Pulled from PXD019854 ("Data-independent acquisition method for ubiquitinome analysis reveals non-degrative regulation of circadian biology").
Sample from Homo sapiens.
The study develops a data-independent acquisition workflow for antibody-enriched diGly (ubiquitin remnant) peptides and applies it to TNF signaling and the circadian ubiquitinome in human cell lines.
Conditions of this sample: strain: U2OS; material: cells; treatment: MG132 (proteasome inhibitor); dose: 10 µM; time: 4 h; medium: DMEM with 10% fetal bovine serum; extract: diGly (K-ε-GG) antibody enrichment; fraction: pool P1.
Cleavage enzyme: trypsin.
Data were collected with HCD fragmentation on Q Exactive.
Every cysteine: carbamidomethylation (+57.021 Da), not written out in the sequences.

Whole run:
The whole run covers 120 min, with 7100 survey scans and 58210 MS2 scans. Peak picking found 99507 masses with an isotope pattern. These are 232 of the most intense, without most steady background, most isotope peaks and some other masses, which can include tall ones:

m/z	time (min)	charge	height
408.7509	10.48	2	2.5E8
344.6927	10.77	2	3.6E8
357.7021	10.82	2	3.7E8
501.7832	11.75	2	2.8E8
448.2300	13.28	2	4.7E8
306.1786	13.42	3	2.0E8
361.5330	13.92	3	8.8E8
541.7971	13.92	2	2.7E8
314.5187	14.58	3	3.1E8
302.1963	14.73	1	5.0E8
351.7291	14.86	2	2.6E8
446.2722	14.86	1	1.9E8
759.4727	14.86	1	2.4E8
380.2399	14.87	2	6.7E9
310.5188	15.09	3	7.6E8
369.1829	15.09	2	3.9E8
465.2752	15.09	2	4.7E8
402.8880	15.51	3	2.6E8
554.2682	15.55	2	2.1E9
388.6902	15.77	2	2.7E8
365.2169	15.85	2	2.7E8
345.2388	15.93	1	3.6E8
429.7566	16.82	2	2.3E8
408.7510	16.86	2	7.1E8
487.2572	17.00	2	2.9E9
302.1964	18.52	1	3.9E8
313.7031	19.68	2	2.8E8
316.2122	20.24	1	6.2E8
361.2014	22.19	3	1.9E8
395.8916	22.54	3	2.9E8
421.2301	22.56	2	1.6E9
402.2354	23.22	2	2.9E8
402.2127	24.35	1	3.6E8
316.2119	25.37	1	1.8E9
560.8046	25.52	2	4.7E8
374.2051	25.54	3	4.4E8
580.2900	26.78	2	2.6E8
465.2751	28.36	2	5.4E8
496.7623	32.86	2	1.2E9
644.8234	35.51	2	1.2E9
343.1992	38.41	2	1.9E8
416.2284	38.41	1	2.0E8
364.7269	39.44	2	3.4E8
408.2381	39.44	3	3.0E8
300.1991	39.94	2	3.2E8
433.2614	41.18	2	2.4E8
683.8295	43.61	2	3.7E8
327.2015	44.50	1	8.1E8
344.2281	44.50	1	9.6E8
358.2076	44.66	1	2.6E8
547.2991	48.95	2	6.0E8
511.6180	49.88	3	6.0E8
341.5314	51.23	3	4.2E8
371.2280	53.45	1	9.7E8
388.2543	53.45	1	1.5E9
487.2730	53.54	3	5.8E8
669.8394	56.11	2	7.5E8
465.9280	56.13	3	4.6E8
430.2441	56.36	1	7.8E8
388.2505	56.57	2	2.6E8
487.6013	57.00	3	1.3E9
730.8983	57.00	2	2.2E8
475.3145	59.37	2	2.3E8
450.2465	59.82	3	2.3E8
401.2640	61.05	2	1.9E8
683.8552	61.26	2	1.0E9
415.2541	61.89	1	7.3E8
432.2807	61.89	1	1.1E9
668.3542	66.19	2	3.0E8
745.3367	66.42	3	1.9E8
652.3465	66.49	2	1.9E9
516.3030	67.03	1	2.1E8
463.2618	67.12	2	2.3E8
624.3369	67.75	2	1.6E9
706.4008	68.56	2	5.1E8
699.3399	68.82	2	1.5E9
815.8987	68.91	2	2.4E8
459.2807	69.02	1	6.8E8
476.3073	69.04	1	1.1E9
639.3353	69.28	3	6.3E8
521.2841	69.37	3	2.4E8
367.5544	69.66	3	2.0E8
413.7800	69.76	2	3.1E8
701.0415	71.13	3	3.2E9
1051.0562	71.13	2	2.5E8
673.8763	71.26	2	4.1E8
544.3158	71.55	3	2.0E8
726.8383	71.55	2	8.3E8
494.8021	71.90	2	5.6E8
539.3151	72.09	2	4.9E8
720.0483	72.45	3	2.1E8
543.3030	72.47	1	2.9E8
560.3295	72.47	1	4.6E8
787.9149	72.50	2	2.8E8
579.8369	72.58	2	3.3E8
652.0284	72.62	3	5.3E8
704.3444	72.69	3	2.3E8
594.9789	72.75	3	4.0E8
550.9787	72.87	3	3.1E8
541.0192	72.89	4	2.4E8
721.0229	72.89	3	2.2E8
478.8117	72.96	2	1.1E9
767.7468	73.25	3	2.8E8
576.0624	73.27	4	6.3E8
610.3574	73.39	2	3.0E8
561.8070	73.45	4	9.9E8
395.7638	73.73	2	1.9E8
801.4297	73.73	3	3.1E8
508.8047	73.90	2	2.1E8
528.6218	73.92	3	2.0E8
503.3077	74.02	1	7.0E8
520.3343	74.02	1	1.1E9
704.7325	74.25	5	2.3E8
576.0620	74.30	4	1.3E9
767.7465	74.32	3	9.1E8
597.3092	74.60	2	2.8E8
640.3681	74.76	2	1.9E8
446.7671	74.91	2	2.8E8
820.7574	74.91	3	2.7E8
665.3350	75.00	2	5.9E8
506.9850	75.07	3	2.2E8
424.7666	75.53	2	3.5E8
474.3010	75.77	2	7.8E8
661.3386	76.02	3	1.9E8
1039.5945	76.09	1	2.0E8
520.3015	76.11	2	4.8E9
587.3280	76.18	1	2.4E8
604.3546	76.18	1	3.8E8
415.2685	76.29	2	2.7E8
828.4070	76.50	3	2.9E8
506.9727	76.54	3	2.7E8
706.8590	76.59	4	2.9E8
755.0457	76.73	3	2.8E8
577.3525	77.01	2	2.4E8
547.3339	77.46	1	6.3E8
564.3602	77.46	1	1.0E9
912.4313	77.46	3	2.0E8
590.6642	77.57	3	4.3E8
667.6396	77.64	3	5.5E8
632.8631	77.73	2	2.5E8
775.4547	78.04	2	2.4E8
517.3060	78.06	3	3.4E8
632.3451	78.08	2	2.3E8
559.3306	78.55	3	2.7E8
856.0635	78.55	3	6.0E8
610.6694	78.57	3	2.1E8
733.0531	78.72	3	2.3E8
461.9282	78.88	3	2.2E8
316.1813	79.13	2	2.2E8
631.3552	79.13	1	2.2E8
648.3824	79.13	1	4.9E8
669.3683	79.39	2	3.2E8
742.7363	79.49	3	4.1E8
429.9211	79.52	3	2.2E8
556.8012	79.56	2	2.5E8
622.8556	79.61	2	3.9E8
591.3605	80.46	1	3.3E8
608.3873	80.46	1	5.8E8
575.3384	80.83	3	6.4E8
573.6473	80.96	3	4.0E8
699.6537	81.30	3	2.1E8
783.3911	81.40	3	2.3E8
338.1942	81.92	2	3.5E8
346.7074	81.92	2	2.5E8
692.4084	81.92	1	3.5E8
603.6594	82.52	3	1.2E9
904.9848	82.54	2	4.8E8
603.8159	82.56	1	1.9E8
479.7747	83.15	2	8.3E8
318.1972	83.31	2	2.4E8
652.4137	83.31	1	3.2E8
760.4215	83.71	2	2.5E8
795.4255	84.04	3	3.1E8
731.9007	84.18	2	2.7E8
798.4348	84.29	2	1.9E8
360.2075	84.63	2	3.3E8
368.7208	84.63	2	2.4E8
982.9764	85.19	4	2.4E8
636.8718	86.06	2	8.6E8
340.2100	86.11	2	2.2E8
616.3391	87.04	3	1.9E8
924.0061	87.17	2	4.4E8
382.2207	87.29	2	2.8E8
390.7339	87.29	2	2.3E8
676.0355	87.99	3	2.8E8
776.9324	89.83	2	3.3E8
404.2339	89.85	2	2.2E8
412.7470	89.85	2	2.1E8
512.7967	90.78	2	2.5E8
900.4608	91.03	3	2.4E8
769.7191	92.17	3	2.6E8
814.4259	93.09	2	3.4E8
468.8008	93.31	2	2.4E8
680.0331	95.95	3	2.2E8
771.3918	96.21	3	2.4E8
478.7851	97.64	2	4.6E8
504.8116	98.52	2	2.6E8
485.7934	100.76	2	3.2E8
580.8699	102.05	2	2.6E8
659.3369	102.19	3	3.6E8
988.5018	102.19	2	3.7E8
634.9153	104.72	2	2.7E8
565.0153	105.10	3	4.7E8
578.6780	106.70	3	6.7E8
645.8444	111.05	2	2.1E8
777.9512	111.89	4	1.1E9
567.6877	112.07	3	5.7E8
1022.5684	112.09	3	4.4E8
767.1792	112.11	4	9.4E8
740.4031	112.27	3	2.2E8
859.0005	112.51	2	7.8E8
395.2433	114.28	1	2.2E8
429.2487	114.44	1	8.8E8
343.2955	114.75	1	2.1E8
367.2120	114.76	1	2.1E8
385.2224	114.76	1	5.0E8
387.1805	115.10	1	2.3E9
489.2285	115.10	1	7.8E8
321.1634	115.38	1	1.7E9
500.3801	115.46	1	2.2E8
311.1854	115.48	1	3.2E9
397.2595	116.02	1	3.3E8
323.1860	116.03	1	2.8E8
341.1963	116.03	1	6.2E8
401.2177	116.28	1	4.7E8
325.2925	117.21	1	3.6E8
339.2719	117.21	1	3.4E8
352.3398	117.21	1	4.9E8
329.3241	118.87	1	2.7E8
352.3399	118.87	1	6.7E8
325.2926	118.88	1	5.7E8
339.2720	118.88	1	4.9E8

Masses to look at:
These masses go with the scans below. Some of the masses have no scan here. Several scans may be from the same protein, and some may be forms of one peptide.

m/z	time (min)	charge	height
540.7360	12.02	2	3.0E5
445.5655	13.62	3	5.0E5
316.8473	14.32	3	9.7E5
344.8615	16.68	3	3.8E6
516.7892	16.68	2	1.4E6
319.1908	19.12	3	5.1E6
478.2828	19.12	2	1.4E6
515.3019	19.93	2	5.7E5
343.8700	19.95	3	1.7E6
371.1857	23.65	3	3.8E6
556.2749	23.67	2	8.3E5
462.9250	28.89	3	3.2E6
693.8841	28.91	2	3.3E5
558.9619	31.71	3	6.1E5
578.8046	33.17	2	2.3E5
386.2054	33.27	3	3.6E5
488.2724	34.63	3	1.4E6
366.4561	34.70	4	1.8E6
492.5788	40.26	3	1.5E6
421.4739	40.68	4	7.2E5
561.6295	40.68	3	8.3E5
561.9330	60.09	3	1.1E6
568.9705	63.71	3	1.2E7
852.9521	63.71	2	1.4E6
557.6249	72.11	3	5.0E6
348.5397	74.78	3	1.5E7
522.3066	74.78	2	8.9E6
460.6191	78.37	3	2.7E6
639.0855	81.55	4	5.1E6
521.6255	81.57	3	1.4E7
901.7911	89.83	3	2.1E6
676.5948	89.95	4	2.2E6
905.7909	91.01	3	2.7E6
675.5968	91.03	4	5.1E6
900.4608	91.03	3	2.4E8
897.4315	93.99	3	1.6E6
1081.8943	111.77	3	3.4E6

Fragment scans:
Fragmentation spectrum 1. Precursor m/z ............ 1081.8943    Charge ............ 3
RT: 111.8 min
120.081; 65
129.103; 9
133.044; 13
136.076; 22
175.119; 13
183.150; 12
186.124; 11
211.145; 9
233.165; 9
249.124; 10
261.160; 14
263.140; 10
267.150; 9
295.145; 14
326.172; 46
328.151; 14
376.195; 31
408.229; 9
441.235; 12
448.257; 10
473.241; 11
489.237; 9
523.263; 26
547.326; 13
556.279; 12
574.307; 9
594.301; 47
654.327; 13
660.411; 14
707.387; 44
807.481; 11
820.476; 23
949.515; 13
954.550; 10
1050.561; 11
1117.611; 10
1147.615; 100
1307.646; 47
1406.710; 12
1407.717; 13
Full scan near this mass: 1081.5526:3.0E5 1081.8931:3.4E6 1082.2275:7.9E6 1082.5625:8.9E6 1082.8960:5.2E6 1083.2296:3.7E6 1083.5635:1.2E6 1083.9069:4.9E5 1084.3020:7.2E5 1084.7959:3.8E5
Matched peaks: y1 = 175.12, y3 = 376.20, y4 = 523.26, y5 = 594.30, y6 = 707.39, y7 = 820.48, y8 = 949.52, y9 = 1050.56, y10 = 1147.62, y10 2+ = 574.31, y11 = 1307.65, y11 2+ = 654.33, y12 = 1406.71, b2 = 186.12, b4 = 448.26, b5 = 547.33, b6 = 660.41, b7 = 807.48, b8 = 954.55, b9 = 1117.61, PL-CO internal = 183.15, PL internal = 211.15, LF-CO internal = 233.17, FT internal = 249.12, LF internal = 261.16, YV internal = 263.14, FF-CO internal = 267.15, FF internal = 295.15, PLD internal = 326.17, PTE internal = 328.15, LFF internal = 408.23, PTEI internal = 441.24, PLDF internal = 473.24, YPLD internal = 489.24, Imm-F = 120.08, Imm-C(cam) = 133.04, Imm-Y = 136.08, y12 13C = 1407.72
Plausible peptides:
  GKYVVLFFYPLDFTFVCPTEIIAFSNR	0.99
Source protein: Peroxiredoxin-2 (PRDX2, P32119)

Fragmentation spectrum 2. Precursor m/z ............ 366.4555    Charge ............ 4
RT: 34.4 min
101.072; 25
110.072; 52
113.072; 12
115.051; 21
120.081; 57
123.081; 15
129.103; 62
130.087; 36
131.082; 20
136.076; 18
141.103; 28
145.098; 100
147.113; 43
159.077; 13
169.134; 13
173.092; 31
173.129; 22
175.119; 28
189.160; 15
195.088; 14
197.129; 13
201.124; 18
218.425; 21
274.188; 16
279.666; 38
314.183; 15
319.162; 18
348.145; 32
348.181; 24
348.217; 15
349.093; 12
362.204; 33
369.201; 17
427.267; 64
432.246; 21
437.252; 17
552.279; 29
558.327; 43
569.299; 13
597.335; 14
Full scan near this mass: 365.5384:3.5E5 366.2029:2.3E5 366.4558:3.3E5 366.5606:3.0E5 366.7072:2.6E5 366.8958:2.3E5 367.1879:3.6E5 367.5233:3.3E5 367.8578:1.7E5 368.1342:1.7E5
Matched peaks: y1 = 147.11, y3 = 319.16, y4 = 432.25, y5 = 569.30, y10 2+ = 597.34, b2 = 173.09, y1-H2O = 129.10, y1-NH3 = 130.09, y5-NH3 = 552.28, a2 = 145.10, precursor-NH3 4+ = 362.20, Imm-H = 110.07
Plausible peptides:
  TAPPSK[+114.0429]VVHLGDK	0.99
Source protein: 5'-3' exoribonuclease 1 (XRN1, Q8IZH2)

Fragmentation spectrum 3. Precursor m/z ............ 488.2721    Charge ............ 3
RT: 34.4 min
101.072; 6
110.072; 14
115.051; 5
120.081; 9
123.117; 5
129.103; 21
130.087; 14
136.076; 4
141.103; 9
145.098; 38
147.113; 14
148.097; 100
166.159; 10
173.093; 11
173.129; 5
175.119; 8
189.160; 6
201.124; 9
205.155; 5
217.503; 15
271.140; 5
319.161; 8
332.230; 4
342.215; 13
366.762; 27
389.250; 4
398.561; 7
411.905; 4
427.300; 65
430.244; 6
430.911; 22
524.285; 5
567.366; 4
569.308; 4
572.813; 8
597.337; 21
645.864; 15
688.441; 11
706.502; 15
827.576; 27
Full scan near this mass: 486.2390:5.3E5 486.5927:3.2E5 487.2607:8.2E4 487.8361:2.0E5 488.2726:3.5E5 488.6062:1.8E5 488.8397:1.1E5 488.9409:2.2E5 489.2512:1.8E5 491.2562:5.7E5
Same neutral mass as scan 2, at another charge and at about the same time. The peaks in common include scan 2's b2, y1, y3, y5 and y10 2+.
Matched peaks: y1 = 147.11, y3 = 319.16, y5 = 569.31, y10 2+ = 597.34, y10 3+ = 398.56, y11 2+ = 645.86, y11 3+ = 430.91, b2 = 173.09, y1-H2O = 129.10, y1-NH3 = 130.09, a2 = 145.10, PPSK[+114.0429] internal = 524.29, Imm-H = 110.07
Plausible peptides:
  TAPPSK[+114.0429]VVHLGDK	0.90
Source protein: 5'-3' exoribonuclease 1 (XRN1, Q8IZH2)

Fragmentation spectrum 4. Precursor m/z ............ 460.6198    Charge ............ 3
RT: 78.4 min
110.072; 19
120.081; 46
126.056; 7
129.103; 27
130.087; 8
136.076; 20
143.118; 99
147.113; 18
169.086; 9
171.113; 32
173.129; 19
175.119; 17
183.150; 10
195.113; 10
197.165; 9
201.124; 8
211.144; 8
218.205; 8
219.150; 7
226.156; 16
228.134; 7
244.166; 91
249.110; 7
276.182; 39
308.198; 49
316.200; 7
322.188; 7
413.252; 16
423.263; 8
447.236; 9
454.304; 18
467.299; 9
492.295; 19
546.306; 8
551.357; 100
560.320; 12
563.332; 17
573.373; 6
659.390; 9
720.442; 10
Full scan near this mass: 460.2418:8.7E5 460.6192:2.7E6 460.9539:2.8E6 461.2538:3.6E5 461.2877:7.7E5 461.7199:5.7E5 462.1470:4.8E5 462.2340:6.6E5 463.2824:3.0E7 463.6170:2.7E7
Matched peaks: y1 = 147.11, y2 = 244.17, y4 = 454.30, y5 = 551.36, y5 2+ = 276.18, b2 = 171.11, y1-H2O = 129.10, y1-NH3 = 130.09, y2-H2O = 226.16, a2 = 143.12, PI-CO internal = 183.15, PP internal = 195.11, PI internal = 211.14, PPI internal = 308.20, LGK[+114.0429] internal = 413.25, GK[+114.0429]F internal = 447.24, GK[+114.0429]FV internal = 546.31, LGK[+114.0429]F internal = 560.32, Imm-F = 120.08
Plausible peptides:
  GILGK[+114.0429]FVPPIPK	0.90
Source protein: Fidgetin-like protein 1 (FIGNL1, Q6PIW4)

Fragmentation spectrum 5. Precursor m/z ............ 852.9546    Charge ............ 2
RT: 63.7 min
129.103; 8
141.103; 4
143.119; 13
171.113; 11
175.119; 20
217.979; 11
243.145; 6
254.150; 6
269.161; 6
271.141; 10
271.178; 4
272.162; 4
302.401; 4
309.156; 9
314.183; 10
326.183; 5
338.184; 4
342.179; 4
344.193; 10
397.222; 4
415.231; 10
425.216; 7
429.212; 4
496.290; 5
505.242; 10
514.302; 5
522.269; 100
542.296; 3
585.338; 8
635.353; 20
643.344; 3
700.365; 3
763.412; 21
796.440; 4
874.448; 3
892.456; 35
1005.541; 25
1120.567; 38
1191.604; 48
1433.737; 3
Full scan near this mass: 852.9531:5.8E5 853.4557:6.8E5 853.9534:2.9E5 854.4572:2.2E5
Matched peaks: y1 = 175.12, y2 = 338.18, y3 = 425.22, y4 = 522.27, y5 = 635.35, y6 = 763.41, y7 = 892.46, y8 = 1005.54, y9 = 1120.57, y10 = 1191.60, y11 = 1433.74, b2 = 171.11, b3 = 272.16, b4 = 514.30, b5 = 585.34, b6 = 700.37, y4-NH3 = 505.24, y7-H2O = 874.45, b3-H2O = 254.15, b4-H2O = 496.29, a2 = 143.12, K[+114.0429]A internal = 314.18, TK[+114.0429]-H2O internal = 326.18, TK[+114.0429] internal = 344.19, TK[+114.0429]A-H2O internal = 397.22, TK[+114.0429]A internal = 415.23, K[+114.0429]AD internal = 429.21, K[+114.0429]ADI internal = 542.30
Plausible peptides:
  GLTK[+114.0429]ADIEQLPSYR	0.99
Source protein: E3 ubiquitin-protein ligase RNF38 (RNF38, Q9H0F5) (or a close relative)

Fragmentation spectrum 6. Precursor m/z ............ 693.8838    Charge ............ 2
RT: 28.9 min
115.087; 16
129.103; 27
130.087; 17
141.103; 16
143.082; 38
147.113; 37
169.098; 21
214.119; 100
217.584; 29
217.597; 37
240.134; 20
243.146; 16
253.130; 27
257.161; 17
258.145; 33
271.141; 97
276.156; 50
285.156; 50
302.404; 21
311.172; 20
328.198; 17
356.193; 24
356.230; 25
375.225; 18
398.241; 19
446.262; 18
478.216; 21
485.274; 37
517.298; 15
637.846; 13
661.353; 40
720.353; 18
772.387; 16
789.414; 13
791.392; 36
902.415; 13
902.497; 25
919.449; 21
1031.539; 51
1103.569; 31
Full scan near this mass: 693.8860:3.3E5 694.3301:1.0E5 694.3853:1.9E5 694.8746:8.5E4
Matched peaks: y1 = 147.11, y2 = 276.16, y3 = 375.23, y4 = 446.26, y5 = 517.30, y7 = 661.35, y8 = 789.41, y9 = 902.50, y10 = 1031.54, b2 = 356.23, b3 = 485.27, y1-H2O = 129.10, y1-NH3 = 130.09, y2-H2O = 258.15, y8-NH3 = 772.39
Plausible peptides:
  LK[+114.0429]ELQGSAAVEK	0.99
Source protein: Monoacylglycerol lipase ABHD6 (ABHD6, Q9BV23)

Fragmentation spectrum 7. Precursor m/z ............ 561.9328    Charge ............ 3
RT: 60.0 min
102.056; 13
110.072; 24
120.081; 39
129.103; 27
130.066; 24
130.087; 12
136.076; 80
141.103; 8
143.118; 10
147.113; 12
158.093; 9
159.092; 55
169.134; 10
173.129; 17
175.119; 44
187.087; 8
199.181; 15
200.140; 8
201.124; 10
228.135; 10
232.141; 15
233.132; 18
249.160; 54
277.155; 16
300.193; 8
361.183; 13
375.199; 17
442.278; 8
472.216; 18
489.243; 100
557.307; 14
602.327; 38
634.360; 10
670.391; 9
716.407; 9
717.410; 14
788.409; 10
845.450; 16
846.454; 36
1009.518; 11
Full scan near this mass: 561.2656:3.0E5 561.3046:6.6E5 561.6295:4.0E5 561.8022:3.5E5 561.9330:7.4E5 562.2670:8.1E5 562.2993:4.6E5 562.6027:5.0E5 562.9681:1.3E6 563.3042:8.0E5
Matched peaks: y1 = 175.12, y3 = 375.20, y4 = 489.24, y5 = 602.33, y6 = 788.41, y1-NH3 = 158.09, y4-NH3 = 472.22, a2 = 233.13, IN-CO internal = 200.14, IN internal = 228.14, Imm-E = 102.06, Imm-Y = 136.08, Imm-W = 159.09
Plausible peptides:
  M[+15.9949]LK[+114.0429]DYDWINAER	0.90
Source protein: Structural maintenance of chromosomes protein 2 (SMC2, O95347)

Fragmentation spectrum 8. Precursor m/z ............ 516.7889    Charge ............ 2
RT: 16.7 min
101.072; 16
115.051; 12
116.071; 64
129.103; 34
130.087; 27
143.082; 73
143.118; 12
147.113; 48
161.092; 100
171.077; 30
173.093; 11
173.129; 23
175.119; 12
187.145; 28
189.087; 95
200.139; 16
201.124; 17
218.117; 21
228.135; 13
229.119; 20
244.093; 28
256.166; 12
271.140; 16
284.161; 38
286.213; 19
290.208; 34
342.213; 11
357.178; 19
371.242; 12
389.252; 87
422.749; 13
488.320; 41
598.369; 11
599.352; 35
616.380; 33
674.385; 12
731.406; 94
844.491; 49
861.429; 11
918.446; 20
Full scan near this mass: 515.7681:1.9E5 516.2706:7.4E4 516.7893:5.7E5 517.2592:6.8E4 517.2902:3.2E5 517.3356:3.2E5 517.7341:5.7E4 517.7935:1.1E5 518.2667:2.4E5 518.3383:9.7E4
Matched peaks: y1 = 147.11, y2 = 389.25, y3 = 488.32, y4 = 616.38, y5 = 731.41, y6 = 844.49, y6 2+ = 422.75, b2 = 189.09, y1-H2O = 129.10, y1-NH3 = 130.09, y2-H2O = 371.24, y4-H2O = 598.37, y4-NH3 = 599.35, b2-H2O = 171.08, b3-H2O = 284.16, a2 = 161.09, QV-CO internal = 200.14, LD-CO internal = 201.12, QV internal = 228.14, LD internal = 229.12, DQ internal = 244.09, VK[+114.0429] internal = 342.21, LDQ internal = 357.18, Imm-Q = 101.07
Plausible peptides:
  STLDQVK[+114.0429]K	0.99
Source protein: Zinc finger matrin-type protein 2 (ZMAT2, Q96NC0)

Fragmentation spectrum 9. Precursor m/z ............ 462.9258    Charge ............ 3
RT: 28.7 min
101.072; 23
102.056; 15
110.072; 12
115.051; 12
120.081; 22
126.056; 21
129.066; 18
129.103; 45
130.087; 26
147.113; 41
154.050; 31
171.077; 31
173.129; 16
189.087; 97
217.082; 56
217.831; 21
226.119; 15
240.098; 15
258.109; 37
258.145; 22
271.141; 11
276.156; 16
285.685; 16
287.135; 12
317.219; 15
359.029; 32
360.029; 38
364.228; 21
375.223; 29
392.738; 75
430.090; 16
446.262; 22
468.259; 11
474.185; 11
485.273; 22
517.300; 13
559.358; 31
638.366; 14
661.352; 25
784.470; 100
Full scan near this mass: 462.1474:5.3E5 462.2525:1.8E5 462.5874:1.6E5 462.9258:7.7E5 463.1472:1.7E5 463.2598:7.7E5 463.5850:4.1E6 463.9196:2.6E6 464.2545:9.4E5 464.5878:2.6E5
The same neutral mass as scan 6, in a different charge state and at about the same time. The peaks in common include that scan's b3, y1, y2, y3, y4, y5 and y7.
Matched peaks: y1 = 147.11, y2 = 276.16, y3 = 375.22, y4 = 446.26, y5 = 517.30, y7 = 661.35, b3 = 485.27, y1-H2O = 129.10, y1-NH3 = 130.09, y2-H2O = 258.15, Imm-Q = 101.07, Imm-E = 102.06
Plausible peptides:
  LK[+114.0429]ELQGSAAVEK	0.99
Source protein: Monoacylglycerol lipase ABHD6 (ABHD6, Q9BV23)

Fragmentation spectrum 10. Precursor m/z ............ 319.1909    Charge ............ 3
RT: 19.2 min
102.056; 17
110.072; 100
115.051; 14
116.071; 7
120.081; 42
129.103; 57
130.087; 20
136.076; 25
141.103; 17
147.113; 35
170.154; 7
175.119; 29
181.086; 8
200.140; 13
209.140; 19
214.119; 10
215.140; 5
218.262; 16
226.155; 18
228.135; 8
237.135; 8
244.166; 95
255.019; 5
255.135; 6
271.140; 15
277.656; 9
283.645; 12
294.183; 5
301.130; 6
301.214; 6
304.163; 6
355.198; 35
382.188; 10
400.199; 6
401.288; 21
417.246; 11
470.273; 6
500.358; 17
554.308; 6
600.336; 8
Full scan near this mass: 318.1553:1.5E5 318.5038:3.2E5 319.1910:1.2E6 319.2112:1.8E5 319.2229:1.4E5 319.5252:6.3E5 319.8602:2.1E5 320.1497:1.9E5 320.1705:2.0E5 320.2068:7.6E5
Matched peaks: y1 = 147.11, y2 = 244.17, y5 = 600.34, b3 = 470.27, y1-H2O = 129.10, y1-NH3 = 130.09, y2-H2O = 226.16, y3-H2O = 355.20, Imm-E = 102.06
Plausible peptides:
  LK[+114.0429]NLEPK	0.80
  IK[+114.0429]NLEPK	0.20
The sequence fits with Ile and with Leu.
Source protein: Fidgetin-like protein 1 (FIGNL1, Q6PIW4) (or a close relative)

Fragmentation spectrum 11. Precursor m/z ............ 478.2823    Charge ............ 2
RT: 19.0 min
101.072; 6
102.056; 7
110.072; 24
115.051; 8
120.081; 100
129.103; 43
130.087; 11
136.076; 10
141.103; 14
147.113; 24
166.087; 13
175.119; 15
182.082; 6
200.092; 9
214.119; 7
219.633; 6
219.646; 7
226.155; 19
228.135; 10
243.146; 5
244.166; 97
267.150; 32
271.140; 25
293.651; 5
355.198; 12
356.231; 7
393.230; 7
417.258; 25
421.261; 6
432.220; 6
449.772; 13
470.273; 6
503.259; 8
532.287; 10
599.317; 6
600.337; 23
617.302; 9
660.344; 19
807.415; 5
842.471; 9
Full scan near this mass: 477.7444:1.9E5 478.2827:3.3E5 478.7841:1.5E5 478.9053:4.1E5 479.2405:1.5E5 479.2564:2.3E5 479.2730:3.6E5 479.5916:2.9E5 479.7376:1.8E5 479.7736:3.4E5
Matched peaks: y1 = 147.11, y2 = 244.17, y5 = 600.34, y6 = 842.47, b2 = 356.23, b3 = 470.27, y1-H2O = 129.10, y1-NH3 = 130.09, y2-H2O = 226.16, y3-H2O = 355.20, K[+114.0429]NLE internal = 599.32, Imm-E = 102.06
Plausible peptides:
  LK[+114.0429]NLEPK	0.80
  IK[+114.0429]NLEPK	0.20
The sequence fits with Ile and with Leu.
Source protein: Fidgetin-like protein 1 (FIGNL1, Q6PIW4) (or a close relative)

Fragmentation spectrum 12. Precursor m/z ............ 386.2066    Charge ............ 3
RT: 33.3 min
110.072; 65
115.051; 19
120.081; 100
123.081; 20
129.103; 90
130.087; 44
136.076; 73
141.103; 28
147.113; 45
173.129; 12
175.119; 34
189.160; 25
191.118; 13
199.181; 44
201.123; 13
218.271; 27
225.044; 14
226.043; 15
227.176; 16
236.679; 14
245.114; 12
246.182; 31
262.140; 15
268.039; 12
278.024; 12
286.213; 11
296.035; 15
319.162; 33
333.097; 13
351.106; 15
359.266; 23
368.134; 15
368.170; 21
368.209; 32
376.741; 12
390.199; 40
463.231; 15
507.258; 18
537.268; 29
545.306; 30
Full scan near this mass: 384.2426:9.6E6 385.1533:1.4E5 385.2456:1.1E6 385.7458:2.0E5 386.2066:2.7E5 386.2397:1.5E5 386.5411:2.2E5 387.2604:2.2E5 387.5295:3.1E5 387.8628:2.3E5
Matched peaks: y1 = 147.11, y2 = 262.14, y3 = 319.16, y4 = 390.20, y5 = 537.27, b3 = 507.26, y1-H2O = 129.10, y1-NH3 = 130.09, y2-NH3 = 245.11, Imm-F = 120.08, Imm-Y = 136.08
Plausible peptides:
  K[+114.0429]TYIFAGDK	0.99
Source protein: 72 kDa type IV collagenase (MMP2, P08253)

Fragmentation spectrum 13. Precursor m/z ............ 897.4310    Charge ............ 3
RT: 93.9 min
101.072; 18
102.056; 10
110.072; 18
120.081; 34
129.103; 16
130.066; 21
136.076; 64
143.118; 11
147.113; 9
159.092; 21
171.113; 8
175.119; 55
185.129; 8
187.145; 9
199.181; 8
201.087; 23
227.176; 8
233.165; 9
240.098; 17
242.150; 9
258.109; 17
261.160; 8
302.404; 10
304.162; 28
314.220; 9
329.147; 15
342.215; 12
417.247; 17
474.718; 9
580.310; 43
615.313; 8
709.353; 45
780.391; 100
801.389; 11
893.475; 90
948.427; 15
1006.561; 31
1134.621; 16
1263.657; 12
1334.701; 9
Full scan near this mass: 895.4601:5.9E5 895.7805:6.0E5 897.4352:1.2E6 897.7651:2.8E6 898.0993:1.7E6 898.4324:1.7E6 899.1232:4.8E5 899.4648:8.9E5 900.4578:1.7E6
Matched peaks: y1 = 175.12, y2 = 304.16, y3 = 417.25, y4 = 580.31, y5 = 709.35, y6 = 780.39, y7 = 893.48, y8 = 1006.56, y9 = 1134.62, y10 = 1263.66, y11 = 1334.70, b2 = 342.22, b5 = 615.31, b6 = 801.39, b7 = 948.43, b7 2+ = 474.72, a2 = 314.22, LA internal = 185.13, LL-CO internal = 199.18, AE internal = 201.09, LL internal = 227.18, EQ-H2O internal = 240.10, QL internal = 242.15, EQ internal = 258.11, AEQ internal = 329.15, Imm-Q = 101.07, Imm-E = 102.06, Imm-Y = 136.08, Imm-W = 159.09
Plausible peptides:
  K[+114.0429]VGSEWM[+15.9949]YSSAAEQLLAEYLER	0.99
Source protein: 5'-3' exoribonuclease 1 (XRN1, Q8IZH2)

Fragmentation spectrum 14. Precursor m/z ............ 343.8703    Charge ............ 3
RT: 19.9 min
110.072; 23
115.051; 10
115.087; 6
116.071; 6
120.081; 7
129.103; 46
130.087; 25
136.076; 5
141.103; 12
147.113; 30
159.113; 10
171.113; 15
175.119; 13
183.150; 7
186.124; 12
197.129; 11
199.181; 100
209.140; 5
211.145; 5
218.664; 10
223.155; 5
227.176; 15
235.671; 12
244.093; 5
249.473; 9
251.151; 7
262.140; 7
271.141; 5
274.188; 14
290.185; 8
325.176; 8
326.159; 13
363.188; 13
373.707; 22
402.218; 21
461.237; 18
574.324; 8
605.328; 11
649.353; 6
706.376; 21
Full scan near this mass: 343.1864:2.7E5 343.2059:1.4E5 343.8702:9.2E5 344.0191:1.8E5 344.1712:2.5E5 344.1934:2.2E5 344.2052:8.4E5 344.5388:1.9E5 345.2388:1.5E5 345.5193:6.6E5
Matched peaks: y1 = 147.11, y2 = 262.14, y3 = 363.19, y4 = 605.33, y5 = 706.38, y6 2+ = 402.22, b2 = 227.18, y1-H2O = 129.10, y1-NH3 = 130.09, a2 = 199.18, IP-CO internal = 183.15, IP internal = 211.15
Plausible peptides:
  LIPTK[+114.0429]TDK	0.98
Source protein: Kinectin (KTN1, Q86UP2)

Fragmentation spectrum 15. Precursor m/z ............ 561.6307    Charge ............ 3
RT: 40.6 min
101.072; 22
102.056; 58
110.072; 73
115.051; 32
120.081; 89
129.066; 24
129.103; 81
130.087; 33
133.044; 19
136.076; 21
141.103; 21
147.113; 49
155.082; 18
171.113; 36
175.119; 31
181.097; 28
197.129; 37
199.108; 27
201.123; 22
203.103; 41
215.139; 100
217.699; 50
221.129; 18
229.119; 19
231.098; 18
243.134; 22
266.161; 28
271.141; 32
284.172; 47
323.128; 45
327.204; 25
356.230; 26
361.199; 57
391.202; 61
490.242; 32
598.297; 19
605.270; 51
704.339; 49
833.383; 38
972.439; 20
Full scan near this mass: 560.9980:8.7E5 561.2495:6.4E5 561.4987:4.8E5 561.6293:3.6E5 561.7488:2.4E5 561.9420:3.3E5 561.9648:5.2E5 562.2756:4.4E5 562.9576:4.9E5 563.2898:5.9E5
Matched peaks: y1 = 147.11, y2 = 284.17, y9 = 972.44, b2 = 243.13, y1-H2O = 129.10, y1-NH3 = 130.09, y2-H2O = 266.16, a1 = 102.06, a2 = 215.14, Imm-H = 110.07
Plausible peptides:
  EILK[+114.0429]IDGSNTVDHK	0.90
Source protein: 5'-3' exoribonuclease 1 (XRN1, Q8IZH2)

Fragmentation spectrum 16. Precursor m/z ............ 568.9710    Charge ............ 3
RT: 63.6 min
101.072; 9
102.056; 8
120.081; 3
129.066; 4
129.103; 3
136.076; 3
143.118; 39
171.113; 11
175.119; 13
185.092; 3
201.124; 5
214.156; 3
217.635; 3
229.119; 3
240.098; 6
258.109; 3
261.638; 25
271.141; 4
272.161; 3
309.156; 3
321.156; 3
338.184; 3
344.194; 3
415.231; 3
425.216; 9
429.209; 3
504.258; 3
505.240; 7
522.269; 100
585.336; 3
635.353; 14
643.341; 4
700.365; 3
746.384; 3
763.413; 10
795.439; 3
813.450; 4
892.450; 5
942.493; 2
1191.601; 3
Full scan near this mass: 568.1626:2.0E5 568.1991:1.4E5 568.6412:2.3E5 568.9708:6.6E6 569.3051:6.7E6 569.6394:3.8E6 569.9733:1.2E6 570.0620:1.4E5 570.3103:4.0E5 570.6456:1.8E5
The same neutral mass as scan 5, at another charge and at about the same time. Recurring here: that scan's y1, y2, y3, y4, y5, y6, y7 and y10.
Matched peaks: y1 = 175.12, y2 = 338.18, y3 = 425.22, y4 = 522.27, y4 2+ = 261.64, y5 = 635.35, y6 = 763.41, y7 = 892.45, y10 = 1191.60, b2 = 171.11, b3 = 272.16, b5 = 585.34, b6 = 700.37, b7 = 813.45, b8 = 942.49, y2-NH3 = 321.16, y4-H2O = 504.26, y4-NH3 = 505.24, y6-NH3 = 746.38, b7-H2O = 795.44, a2 = 143.12, PS internal = 185.09, DI-CO internal = 201.12, DI internal = 229.12, EQ-H2O internal = 240.10, EQ internal = 258.11, TK[+114.0429] internal = 344.19, TK[+114.0429]A internal = 415.23, K[+114.0429]AD internal = 429.21, Imm-Q = 101.07, Imm-E = 102.06, Imm-Y = 136.08
Plausible peptides:
  GLTK[+114.0429]ADIEQLPSYR	0.99
Source protein: E3 ubiquitin-protein ligase RNF38 (RNF38, Q9H0F5) (or a close relative)

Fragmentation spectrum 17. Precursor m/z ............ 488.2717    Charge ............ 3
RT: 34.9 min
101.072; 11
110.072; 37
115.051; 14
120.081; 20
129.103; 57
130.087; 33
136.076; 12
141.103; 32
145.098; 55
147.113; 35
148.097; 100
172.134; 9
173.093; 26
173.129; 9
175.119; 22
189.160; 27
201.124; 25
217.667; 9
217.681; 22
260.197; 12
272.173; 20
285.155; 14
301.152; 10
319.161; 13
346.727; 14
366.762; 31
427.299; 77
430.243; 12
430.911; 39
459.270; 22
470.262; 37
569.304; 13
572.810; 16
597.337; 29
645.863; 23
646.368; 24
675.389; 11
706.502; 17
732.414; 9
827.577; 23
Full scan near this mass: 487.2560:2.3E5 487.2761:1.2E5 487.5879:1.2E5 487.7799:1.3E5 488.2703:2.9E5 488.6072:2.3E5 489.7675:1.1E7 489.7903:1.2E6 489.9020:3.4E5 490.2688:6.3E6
Same neutral mass as scan 2, at another charge. Recurring here: that scan's b2, y1, y3, y5 and y10 2+.
Matched peaks: y1 = 147.11, y3 = 319.16, y5 = 569.30, y5 2+ = 285.16, y10 2+ = 597.34, y11 2+ = 645.86, y11 3+ = 430.91, b2 = 173.09, y1-H2O = 129.10, y1-NH3 = 130.09, y3-H2O = 301.15, a2 = 145.10, Imm-H = 110.07, y11 2+ 13C = 646.37
Plausible peptides:
  TAPPSK[+114.0429]VVHLGDK	0.90
Source protein: 5'-3' exoribonuclease 1 (XRN1, Q8IZH2)

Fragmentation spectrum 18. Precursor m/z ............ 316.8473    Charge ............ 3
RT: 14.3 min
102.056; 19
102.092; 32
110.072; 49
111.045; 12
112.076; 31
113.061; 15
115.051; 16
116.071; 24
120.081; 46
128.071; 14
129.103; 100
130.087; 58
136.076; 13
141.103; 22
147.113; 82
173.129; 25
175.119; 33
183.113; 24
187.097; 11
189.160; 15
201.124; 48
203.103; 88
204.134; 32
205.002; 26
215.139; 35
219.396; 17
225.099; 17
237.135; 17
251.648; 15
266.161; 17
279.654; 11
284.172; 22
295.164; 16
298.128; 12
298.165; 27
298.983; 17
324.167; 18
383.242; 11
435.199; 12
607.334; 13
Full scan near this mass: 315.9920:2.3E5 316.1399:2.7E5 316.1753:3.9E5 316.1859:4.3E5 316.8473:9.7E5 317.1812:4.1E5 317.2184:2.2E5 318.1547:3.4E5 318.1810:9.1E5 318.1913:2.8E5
Matched peaks: y1 = 147.11, y2 = 284.17, y3 = 383.24, y5 = 607.33, y1-H2O = 129.10, y1-NH3 = 130.09, y2-H2O = 266.16, y5-H2O 2+ = 295.16, a2 = 215.14, VSH internal = 324.17, Imm-E = 102.06, Imm-H = 110.07
Plausible peptides:
  LEVSHVHK	0.99
Source protein: Protein rogdi homolog (ROGDI, Q9GZN7)

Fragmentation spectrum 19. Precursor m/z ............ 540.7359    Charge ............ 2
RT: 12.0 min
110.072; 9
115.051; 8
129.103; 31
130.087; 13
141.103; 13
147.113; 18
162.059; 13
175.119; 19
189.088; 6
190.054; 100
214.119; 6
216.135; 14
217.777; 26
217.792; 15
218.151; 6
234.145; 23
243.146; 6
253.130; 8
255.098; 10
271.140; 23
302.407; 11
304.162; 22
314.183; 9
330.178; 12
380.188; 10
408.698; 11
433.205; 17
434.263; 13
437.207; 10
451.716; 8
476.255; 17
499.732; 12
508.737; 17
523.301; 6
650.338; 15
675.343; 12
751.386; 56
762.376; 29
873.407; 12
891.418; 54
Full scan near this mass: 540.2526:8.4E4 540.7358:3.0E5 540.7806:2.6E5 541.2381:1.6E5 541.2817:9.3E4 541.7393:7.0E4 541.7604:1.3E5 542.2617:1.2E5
Matched peaks: y1 = 175.12, y2 = 304.16, y3 = 433.21, y4 = 675.34, y5 = 762.38, y6 = 891.42, b1 = 190.05, y6-H2O = 873.41, y6-H2O 2+ = 437.21, b2-CH4SO = 255.10, a1 = 162.06, precursor-CH4SO 2+ = 508.74
Plausible peptides:
  [+42.0106]-M[+15.9949]ESK[+114.0429]EER	0.99
Source protein: Protein BEX2 (BEX2, Q9BXY8) (or a close relative)

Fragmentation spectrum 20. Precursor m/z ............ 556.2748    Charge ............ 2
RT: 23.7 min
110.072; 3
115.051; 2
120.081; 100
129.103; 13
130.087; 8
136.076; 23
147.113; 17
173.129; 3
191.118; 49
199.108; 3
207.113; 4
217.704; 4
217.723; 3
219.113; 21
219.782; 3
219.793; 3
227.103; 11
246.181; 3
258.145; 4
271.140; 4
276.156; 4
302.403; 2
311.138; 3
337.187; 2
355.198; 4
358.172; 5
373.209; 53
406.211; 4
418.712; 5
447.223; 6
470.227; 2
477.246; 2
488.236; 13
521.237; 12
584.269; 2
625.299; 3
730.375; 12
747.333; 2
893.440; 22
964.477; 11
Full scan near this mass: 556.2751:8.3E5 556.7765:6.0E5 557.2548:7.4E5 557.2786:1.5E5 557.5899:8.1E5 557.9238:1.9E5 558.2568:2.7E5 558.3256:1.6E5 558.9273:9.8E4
Matched peaks: y1 = 147.11, y2 = 276.16, y3 = 373.21, y4 = 488.24, y5 = 730.38, y6 = 893.44, y6 2+ = 447.22, y7 = 964.48, b2 = 219.11, y1-H2O = 129.10, y1-NH3 = 130.09, y2-H2O = 258.15, y3-H2O = 355.20, y4-H2O = 470.23, a2 = 191.12, PE-CO internal = 199.11, PE internal = 227.10, K[+114.0429]D internal = 358.17, YK[+114.0429] internal = 406.21, AYK[+114.0429] internal = 477.25, YK[+114.0429]D internal = 521.24, K[+114.0429]DPE internal = 584.27, Imm-F = 120.08, Imm-Y = 136.08
Plausible peptides:
  FAYK[+114.0429]DPEK	0.99
Source protein: Structural maintenance of chromosomes protein 2 (SMC2, O95347)

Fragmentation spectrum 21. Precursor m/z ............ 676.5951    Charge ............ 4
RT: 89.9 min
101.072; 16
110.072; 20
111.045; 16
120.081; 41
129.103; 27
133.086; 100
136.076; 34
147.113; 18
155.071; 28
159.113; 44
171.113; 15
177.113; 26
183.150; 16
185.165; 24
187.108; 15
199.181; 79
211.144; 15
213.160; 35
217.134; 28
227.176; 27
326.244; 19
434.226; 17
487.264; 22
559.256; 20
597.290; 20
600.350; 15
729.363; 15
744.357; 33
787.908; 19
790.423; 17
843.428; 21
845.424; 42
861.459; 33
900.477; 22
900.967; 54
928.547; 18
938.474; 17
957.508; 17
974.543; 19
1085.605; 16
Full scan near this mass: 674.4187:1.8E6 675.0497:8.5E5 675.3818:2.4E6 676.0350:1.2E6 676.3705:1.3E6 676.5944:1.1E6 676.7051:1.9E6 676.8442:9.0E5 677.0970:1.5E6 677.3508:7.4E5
Matched peaks: y4 = 487.26, y5 = 600.35, y6 = 790.42, y7 = 861.46, y8 = 974.54, y13 2+ = 787.91, y14 2+ = 845.42, y16 2+ = 938.47, b2 = 171.11, b5 = 559.26, b7 = 729.36, Imm-Q = 101.07, Imm-H = 110.07, Imm-F = 120.08
Plausible peptides:
  LGCEVLGVSVDSQFTHLAW[+3.9949]INTPR	0.40
Source protein: Peroxiredoxin-2 (PRDX2, P32119), if the peptide is right

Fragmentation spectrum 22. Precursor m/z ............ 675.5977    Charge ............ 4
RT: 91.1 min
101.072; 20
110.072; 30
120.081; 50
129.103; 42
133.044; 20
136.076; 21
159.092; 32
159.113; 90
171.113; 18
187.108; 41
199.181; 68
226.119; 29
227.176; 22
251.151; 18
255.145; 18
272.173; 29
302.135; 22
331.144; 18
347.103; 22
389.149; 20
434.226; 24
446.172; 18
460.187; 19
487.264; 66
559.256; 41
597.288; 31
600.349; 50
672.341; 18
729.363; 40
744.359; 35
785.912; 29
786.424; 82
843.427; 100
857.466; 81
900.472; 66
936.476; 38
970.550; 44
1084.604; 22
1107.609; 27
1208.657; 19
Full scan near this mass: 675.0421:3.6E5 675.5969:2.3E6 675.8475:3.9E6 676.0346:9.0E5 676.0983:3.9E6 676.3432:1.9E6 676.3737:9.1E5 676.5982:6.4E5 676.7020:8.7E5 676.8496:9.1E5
Matched peaks: y2 = 272.17, y4 = 487.26, y5 = 600.35, y6 = 786.42, y7 = 857.47, y8 = 970.55, y9 = 1107.61, y10 = 1208.66, y13 2+ = 785.91, y14 2+ = 843.43, y16 2+ = 936.48, b2 = 171.11, b3 = 331.14, b4 = 460.19, b5 = 559.26, b6 = 672.34, b7 = 729.36, y2-NH3 = 255.15, VS-CO internal = 159.11, VS internal = 187.11, HL internal = 251.15, SVD internal = 302.14, GCE internal = 347.10, CEV internal = 389.15, GCEV internal = 446.17, Imm-Q = 101.07, Imm-H = 110.07, Imm-F = 120.08, Imm-C(cam) = 133.04, Imm-W = 159.09
Plausible peptides:
  LGCEVLGVSVDSQFTHLAWINTPR	0.99
Source protein: Peroxiredoxin-2 (PRDX2, P32119)
Likely interfering peptide: IISSDRDLLAVVFYGTEK, charge 3, m/z 676.04; its peaks: b2 = 227.18, y4 = 434.23, y5 = 597.29, y6 = 744.36, b10 = 1084.60

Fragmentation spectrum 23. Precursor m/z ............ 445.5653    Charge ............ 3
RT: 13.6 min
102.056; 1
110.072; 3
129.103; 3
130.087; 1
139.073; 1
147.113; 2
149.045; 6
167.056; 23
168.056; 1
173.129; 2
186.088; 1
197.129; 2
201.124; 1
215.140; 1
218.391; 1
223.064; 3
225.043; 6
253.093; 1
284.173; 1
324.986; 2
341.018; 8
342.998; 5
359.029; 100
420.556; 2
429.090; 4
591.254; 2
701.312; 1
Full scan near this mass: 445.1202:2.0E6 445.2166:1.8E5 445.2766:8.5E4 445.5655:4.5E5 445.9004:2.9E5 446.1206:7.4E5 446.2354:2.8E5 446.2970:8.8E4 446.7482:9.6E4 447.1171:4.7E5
Matched peaks: y1 = 147.11, y2 = 284.17, y1-H2O = 129.10, y1-NH3 = 130.09, b5-H2O = 591.25, a1 = 102.06, a2 = 215.14, Imm-H = 110.07
Plausible peptides:
  ELDHNISK[+114.0429]HK	0.60
Source protein: Structural maintenance of chromosomes protein 2 (SMC2, O95347), if the peptide is right

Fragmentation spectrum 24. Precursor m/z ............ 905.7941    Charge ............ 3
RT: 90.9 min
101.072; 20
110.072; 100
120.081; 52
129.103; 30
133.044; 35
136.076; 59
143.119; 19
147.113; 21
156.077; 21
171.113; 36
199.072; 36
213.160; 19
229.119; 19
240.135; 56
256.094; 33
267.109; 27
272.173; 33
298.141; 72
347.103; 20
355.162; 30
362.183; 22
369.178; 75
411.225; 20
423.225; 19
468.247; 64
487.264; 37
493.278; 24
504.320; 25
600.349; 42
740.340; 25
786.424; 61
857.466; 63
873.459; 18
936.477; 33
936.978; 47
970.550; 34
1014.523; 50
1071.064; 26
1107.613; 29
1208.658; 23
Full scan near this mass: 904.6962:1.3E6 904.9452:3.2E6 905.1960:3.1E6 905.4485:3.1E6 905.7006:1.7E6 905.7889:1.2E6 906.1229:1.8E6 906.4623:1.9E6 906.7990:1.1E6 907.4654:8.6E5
Matched peaks: none
Plausible peptides: none found

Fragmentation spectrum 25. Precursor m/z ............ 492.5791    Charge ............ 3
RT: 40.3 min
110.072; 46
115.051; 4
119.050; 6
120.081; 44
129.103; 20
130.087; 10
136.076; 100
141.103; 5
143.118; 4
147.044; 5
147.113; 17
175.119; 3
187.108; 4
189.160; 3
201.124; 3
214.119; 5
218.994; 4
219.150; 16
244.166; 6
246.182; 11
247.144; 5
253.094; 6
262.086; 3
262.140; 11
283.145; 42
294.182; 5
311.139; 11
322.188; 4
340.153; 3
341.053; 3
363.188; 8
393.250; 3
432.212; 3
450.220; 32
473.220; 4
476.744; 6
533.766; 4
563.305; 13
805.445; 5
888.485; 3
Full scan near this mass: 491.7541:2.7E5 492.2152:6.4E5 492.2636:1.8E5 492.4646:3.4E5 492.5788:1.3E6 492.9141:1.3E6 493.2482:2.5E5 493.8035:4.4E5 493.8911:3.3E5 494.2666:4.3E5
Matched peaks: y1 = 147.11, y2 = 262.14, y3 = 363.19, y4 = 450.22, y5 = 563.31, y6 = 805.45, y7 2+ = 476.74, y8 2+ = 533.77, b2 = 311.14, y1-H2O = 129.10, y1-NH3 = 130.09, y4-H2O = 432.21, y7-CH4SO = 888.49, a2 = 283.15, IS internal = 201.12, VN internal = 214.12, FV-CO internal = 219.15, FV internal = 247.14, NM[+15.9949] internal = 262.09, Imm-F = 120.08, Imm-Y = 136.08
Plausible peptides:
  YFVNM[+15.9949]K[+114.0429]ISTDK	0.99
Source protein: 5'-3' exoribonuclease 1 (XRN1, Q8IZH2)

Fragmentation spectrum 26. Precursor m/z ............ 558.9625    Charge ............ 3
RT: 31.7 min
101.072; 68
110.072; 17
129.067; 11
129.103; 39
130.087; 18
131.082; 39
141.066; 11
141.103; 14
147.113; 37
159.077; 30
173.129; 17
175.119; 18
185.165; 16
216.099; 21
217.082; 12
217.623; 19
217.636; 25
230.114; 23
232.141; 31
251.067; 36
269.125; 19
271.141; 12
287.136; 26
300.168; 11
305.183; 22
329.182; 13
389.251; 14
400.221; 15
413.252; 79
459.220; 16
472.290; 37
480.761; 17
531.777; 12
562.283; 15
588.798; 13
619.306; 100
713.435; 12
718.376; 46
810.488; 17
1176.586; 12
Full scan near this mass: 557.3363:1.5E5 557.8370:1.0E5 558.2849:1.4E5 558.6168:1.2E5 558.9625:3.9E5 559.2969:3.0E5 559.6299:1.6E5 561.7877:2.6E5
Matched peaks: y1 = 147.11, y3 = 305.18, y6 = 562.28, y7 = 619.31, y8 = 718.38, y9 2+ = 480.76, y11 = 1176.59, y11 2+ = 588.80, b2 = 159.08, b3 = 287.14, b4 = 400.22, y1-H2O = 129.10, y1-NH3 = 130.09, b2-H2O = 141.07, b3-H2O = 269.13, a2 = 131.08, GA internal = 129.07, SQ internal = 216.10, SE internal = 217.08, SQL internal = 329.18, SEK[+114.0429] internal = 459.22, Imm-Q = 101.07
Plausible peptides:
  ASQLVSEK[+114.0429]VGGAEGTK	0.99
Source protein: Endophilin-A2 (SH3GL1, Q99961)

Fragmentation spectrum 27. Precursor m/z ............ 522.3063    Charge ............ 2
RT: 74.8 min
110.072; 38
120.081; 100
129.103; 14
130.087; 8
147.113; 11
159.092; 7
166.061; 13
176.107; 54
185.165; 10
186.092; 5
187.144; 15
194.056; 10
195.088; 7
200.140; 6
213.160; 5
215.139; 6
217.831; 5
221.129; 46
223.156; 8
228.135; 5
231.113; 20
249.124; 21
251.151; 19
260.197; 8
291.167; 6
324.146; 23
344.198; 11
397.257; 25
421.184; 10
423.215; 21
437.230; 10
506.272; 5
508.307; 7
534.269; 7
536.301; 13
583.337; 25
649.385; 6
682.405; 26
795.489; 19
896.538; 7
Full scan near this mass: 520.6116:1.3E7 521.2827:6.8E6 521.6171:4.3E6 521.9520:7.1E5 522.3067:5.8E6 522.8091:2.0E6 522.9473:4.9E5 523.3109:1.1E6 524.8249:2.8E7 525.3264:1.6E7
Matched peaks: y1 = 147.11, y2 = 260.20, y3 = 397.26, y4 = 583.34, y5 = 682.41, y6 = 795.49, y7 = 896.54, b2 = 249.12, y1-H2O = 129.10, y1-NH3 = 130.09, b2-H2O = 231.11, b3-H2O = 344.20, a2 = 221.13, IV-CO internal = 185.17, TI-CO internal = 187.14, IV internal = 213.16, TI internal = 215.14, HL-CO internal = 223.16, HL internal = 251.15, WH internal = 324.15, VWH internal = 423.22, WHL internal = 437.23, IVWH internal = 536.30, Imm-H = 110.07, Imm-F = 120.08, Imm-W = 159.09
Plausible peptides:
  FTIVWHLK	0.99
Source protein: Transmembrane protein 87B (TMEM87B, Q96K49)

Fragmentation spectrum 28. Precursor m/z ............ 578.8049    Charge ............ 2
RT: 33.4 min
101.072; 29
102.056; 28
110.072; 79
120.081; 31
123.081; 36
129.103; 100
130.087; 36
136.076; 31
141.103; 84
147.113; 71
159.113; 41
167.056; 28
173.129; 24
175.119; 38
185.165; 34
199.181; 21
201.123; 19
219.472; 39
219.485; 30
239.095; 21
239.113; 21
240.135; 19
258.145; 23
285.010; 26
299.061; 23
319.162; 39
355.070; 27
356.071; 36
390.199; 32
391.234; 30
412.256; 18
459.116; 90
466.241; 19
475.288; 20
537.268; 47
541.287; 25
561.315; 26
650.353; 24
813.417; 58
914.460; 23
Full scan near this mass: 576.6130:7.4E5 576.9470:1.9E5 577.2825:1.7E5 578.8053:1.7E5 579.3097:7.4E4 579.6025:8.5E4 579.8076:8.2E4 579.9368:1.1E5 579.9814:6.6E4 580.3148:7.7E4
The same neutral mass as scan 12, at another charge and at about the same time. Shared peaks include scan 12's y1, y3, y4 and y5.
Matched peaks: y1 = 147.11, y3 = 319.16, y4 = 390.20, y5 = 537.27, y6 = 650.35, y7 = 813.42, y8 = 914.46, y1-H2O = 129.10, y1-NH3 = 130.09, Imm-F = 120.08, Imm-Y = 136.08
Plausible peptides:
  K[+114.0429]TYIFAGDK	0.99
Source protein: 72 kDa type IV collagenase (MMP2, P08253)

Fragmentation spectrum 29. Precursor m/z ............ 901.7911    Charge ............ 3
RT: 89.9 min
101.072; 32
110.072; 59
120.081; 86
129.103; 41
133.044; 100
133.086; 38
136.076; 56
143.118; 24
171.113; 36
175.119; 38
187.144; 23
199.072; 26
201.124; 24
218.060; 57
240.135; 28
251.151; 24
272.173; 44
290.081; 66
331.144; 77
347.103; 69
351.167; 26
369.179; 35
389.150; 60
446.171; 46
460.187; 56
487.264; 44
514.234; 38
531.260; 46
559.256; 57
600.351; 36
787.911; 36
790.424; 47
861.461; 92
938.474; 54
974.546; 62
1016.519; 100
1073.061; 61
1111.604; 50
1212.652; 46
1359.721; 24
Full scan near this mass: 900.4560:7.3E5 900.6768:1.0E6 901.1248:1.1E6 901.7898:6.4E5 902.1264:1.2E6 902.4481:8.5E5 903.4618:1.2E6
Compared with scan 22, this peptide measures about 3.99 Da heavier. Shared peaks include scan 22's b2, b3, b4, b5, y2, y4 and y5. Shifted by that mass: scan 22's y6 to 790.42, y7 to 861.46, y8 to 974.55, y9 to 1111.60, y10 to 1212.65.
Matched peaks: y1 = 175.12, y2 = 272.17, y4 = 487.26, y5 = 600.35, y6 = 790.42, y7 = 861.46, y8 = 974.55, y9 = 1111.60, y10 = 1212.65, y11 = 1359.72, y13 2+ = 787.91, y16 2+ = 938.47, y18 2+ = 1016.52, y19 2+ = 1073.06, b2 = 171.11, b3 = 331.14, b4 = 460.19, b5 = 559.26, a2 = 143.12, a5 = 531.26, GC internal = 218.06, HL internal = 251.15, CE internal = 290.08, GCE internal = 347.10, CEV internal = 389.15, GCEV internal = 446.17, Imm-Q = 101.07, Imm-H = 110.07, Imm-F = 120.08, Imm-C(cam) = 133.04
Plausible peptides:
  LGCEVLGVSVDSQFTHLAW[+3.9949]INTPR	0.90
Source protein: Peroxiredoxin-2 (PRDX2, P32119)

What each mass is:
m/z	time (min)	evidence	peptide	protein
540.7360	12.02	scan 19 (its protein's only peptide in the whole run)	[+42.0106]-M[+15.9949]ESK[+114.0429]EER	BEX2 (or a close relative) (rests on one peptide)
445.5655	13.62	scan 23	ELDHNISK[+114.0429]HK (uncertain)	SMC2, if the peptide is right
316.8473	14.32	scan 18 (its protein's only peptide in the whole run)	LEVSHVHK	ROGDI (rests on one peptide)
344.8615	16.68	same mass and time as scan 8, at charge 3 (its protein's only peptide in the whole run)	STLDQVK[+114.0429]K	ZMAT2 (rests on one peptide)
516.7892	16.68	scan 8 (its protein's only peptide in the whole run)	STLDQVK[+114.0429]K	ZMAT2 (rests on one peptide)
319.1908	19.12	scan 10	LK[+114.0429]NLEPK (I or L uncertain)	FIGNL1 (or a close relative)
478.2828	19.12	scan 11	LK[+114.0429]NLEPK (I or L uncertain)	FIGNL1 (or a close relative)
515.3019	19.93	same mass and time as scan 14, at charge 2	LIPTK[+114.0429]TDK	KTN1
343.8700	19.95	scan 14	LIPTK[+114.0429]TDK	KTN1
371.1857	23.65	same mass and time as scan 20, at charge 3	FAYK[+114.0429]DPEK	SMC2
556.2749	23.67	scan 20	FAYK[+114.0429]DPEK	SMC2
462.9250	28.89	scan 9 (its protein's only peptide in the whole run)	LK[+114.0429]ELQGSAAVEK	ABHD6 (rests on one peptide)
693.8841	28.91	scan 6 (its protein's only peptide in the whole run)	LK[+114.0429]ELQGSAAVEK	ABHD6 (rests on one peptide)
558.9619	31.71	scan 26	ASQLVSEK[+114.0429]VGGAEGTK	SH3GL1
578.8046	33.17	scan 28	K[+114.0429]TYIFAGDK	MMP2
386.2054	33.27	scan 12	K[+114.0429]TYIFAGDK	MMP2
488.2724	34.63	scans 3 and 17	TAPPSK[+114.0429]VVHLGDK	XRN1
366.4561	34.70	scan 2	TAPPSK[+114.0429]VVHLGDK	XRN1
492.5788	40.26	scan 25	YFVNM[+15.9949]K[+114.0429]ISTDK	XRN1
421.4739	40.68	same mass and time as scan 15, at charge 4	EILK[+114.0429]IDGSNTVDHK	XRN1
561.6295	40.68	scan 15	EILK[+114.0429]IDGSNTVDHK	XRN1
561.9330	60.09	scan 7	M[+15.9949]LK[+114.0429]DYDWINAER	SMC2
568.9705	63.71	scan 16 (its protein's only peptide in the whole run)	GLTK[+114.0429]ADIEQLPSYR	RNF38 (or a close relative) (rests on one peptide)
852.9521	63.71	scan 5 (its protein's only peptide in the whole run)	GLTK[+114.0429]ADIEQLPSYR	RNF38 (or a close relative) (rests on one peptide)
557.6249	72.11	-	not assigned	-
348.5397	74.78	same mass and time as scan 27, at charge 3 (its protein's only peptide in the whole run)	FTIVWHLK	TMEM87B (rests on one peptide)
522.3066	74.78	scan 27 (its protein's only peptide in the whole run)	FTIVWHLK	TMEM87B (rests on one peptide)
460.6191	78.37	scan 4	GILGK[+114.0429]FVPPIPK	FIGNL1
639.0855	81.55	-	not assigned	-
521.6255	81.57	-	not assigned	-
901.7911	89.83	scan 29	LGCEVLGVSVDSQFTHLAW[+3.9949]INTPR	PRDX2
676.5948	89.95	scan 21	LGCEVLGVSVDSQFTHLAW[+3.9949]INTPR (only a guess)	PRDX2, if the peptide is right
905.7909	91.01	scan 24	not assigned	-
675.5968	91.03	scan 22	LGCEVLGVSVDSQFTHLAWINTPR	PRDX2
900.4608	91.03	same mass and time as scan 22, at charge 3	LGCEVLGVSVDSQFTHLAWINTPR	PRDX2
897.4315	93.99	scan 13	K[+114.0429]VGSEWM[+15.9949]YSSAAEQLLAEYLER	XRN1
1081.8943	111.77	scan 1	GKYVVLFFYPLDFTFVCPTEIIAFSNR	PRDX2

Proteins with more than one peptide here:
- Scans 1, 22 and 29: 2 peptides of Peroxiredoxin-2 (PRDX2, P32119). These scans cover residues 35-61 and 68-91 of its 198 residues. Scan 21 may belong here too.
- Scans 2, 3, 13, 15, 17 and 25: 4 peptides of 5'-3' exoribonuclease 1 (XRN1, Q8IZH2). These scans cover residues 149-159, 753-765, 972-993 and 1361-1374 of its 1706 residues.
- Scans 4, 10 and 11: 2 peptides of Fidgetin-like protein 1 (FIGNL1, Q6PIW4). These scans cover residues 335-346 and 376-382 of its 674 residues. 1 of the peptides could also come from a close relative.
- Scans 7 and 20: 2 peptides of Structural maintenance of chromosomes protein 2 (SMC2, O95347). These scans cover residues 508-515 and 934-945 of its 1197 residues. Scan 23 may belong here too.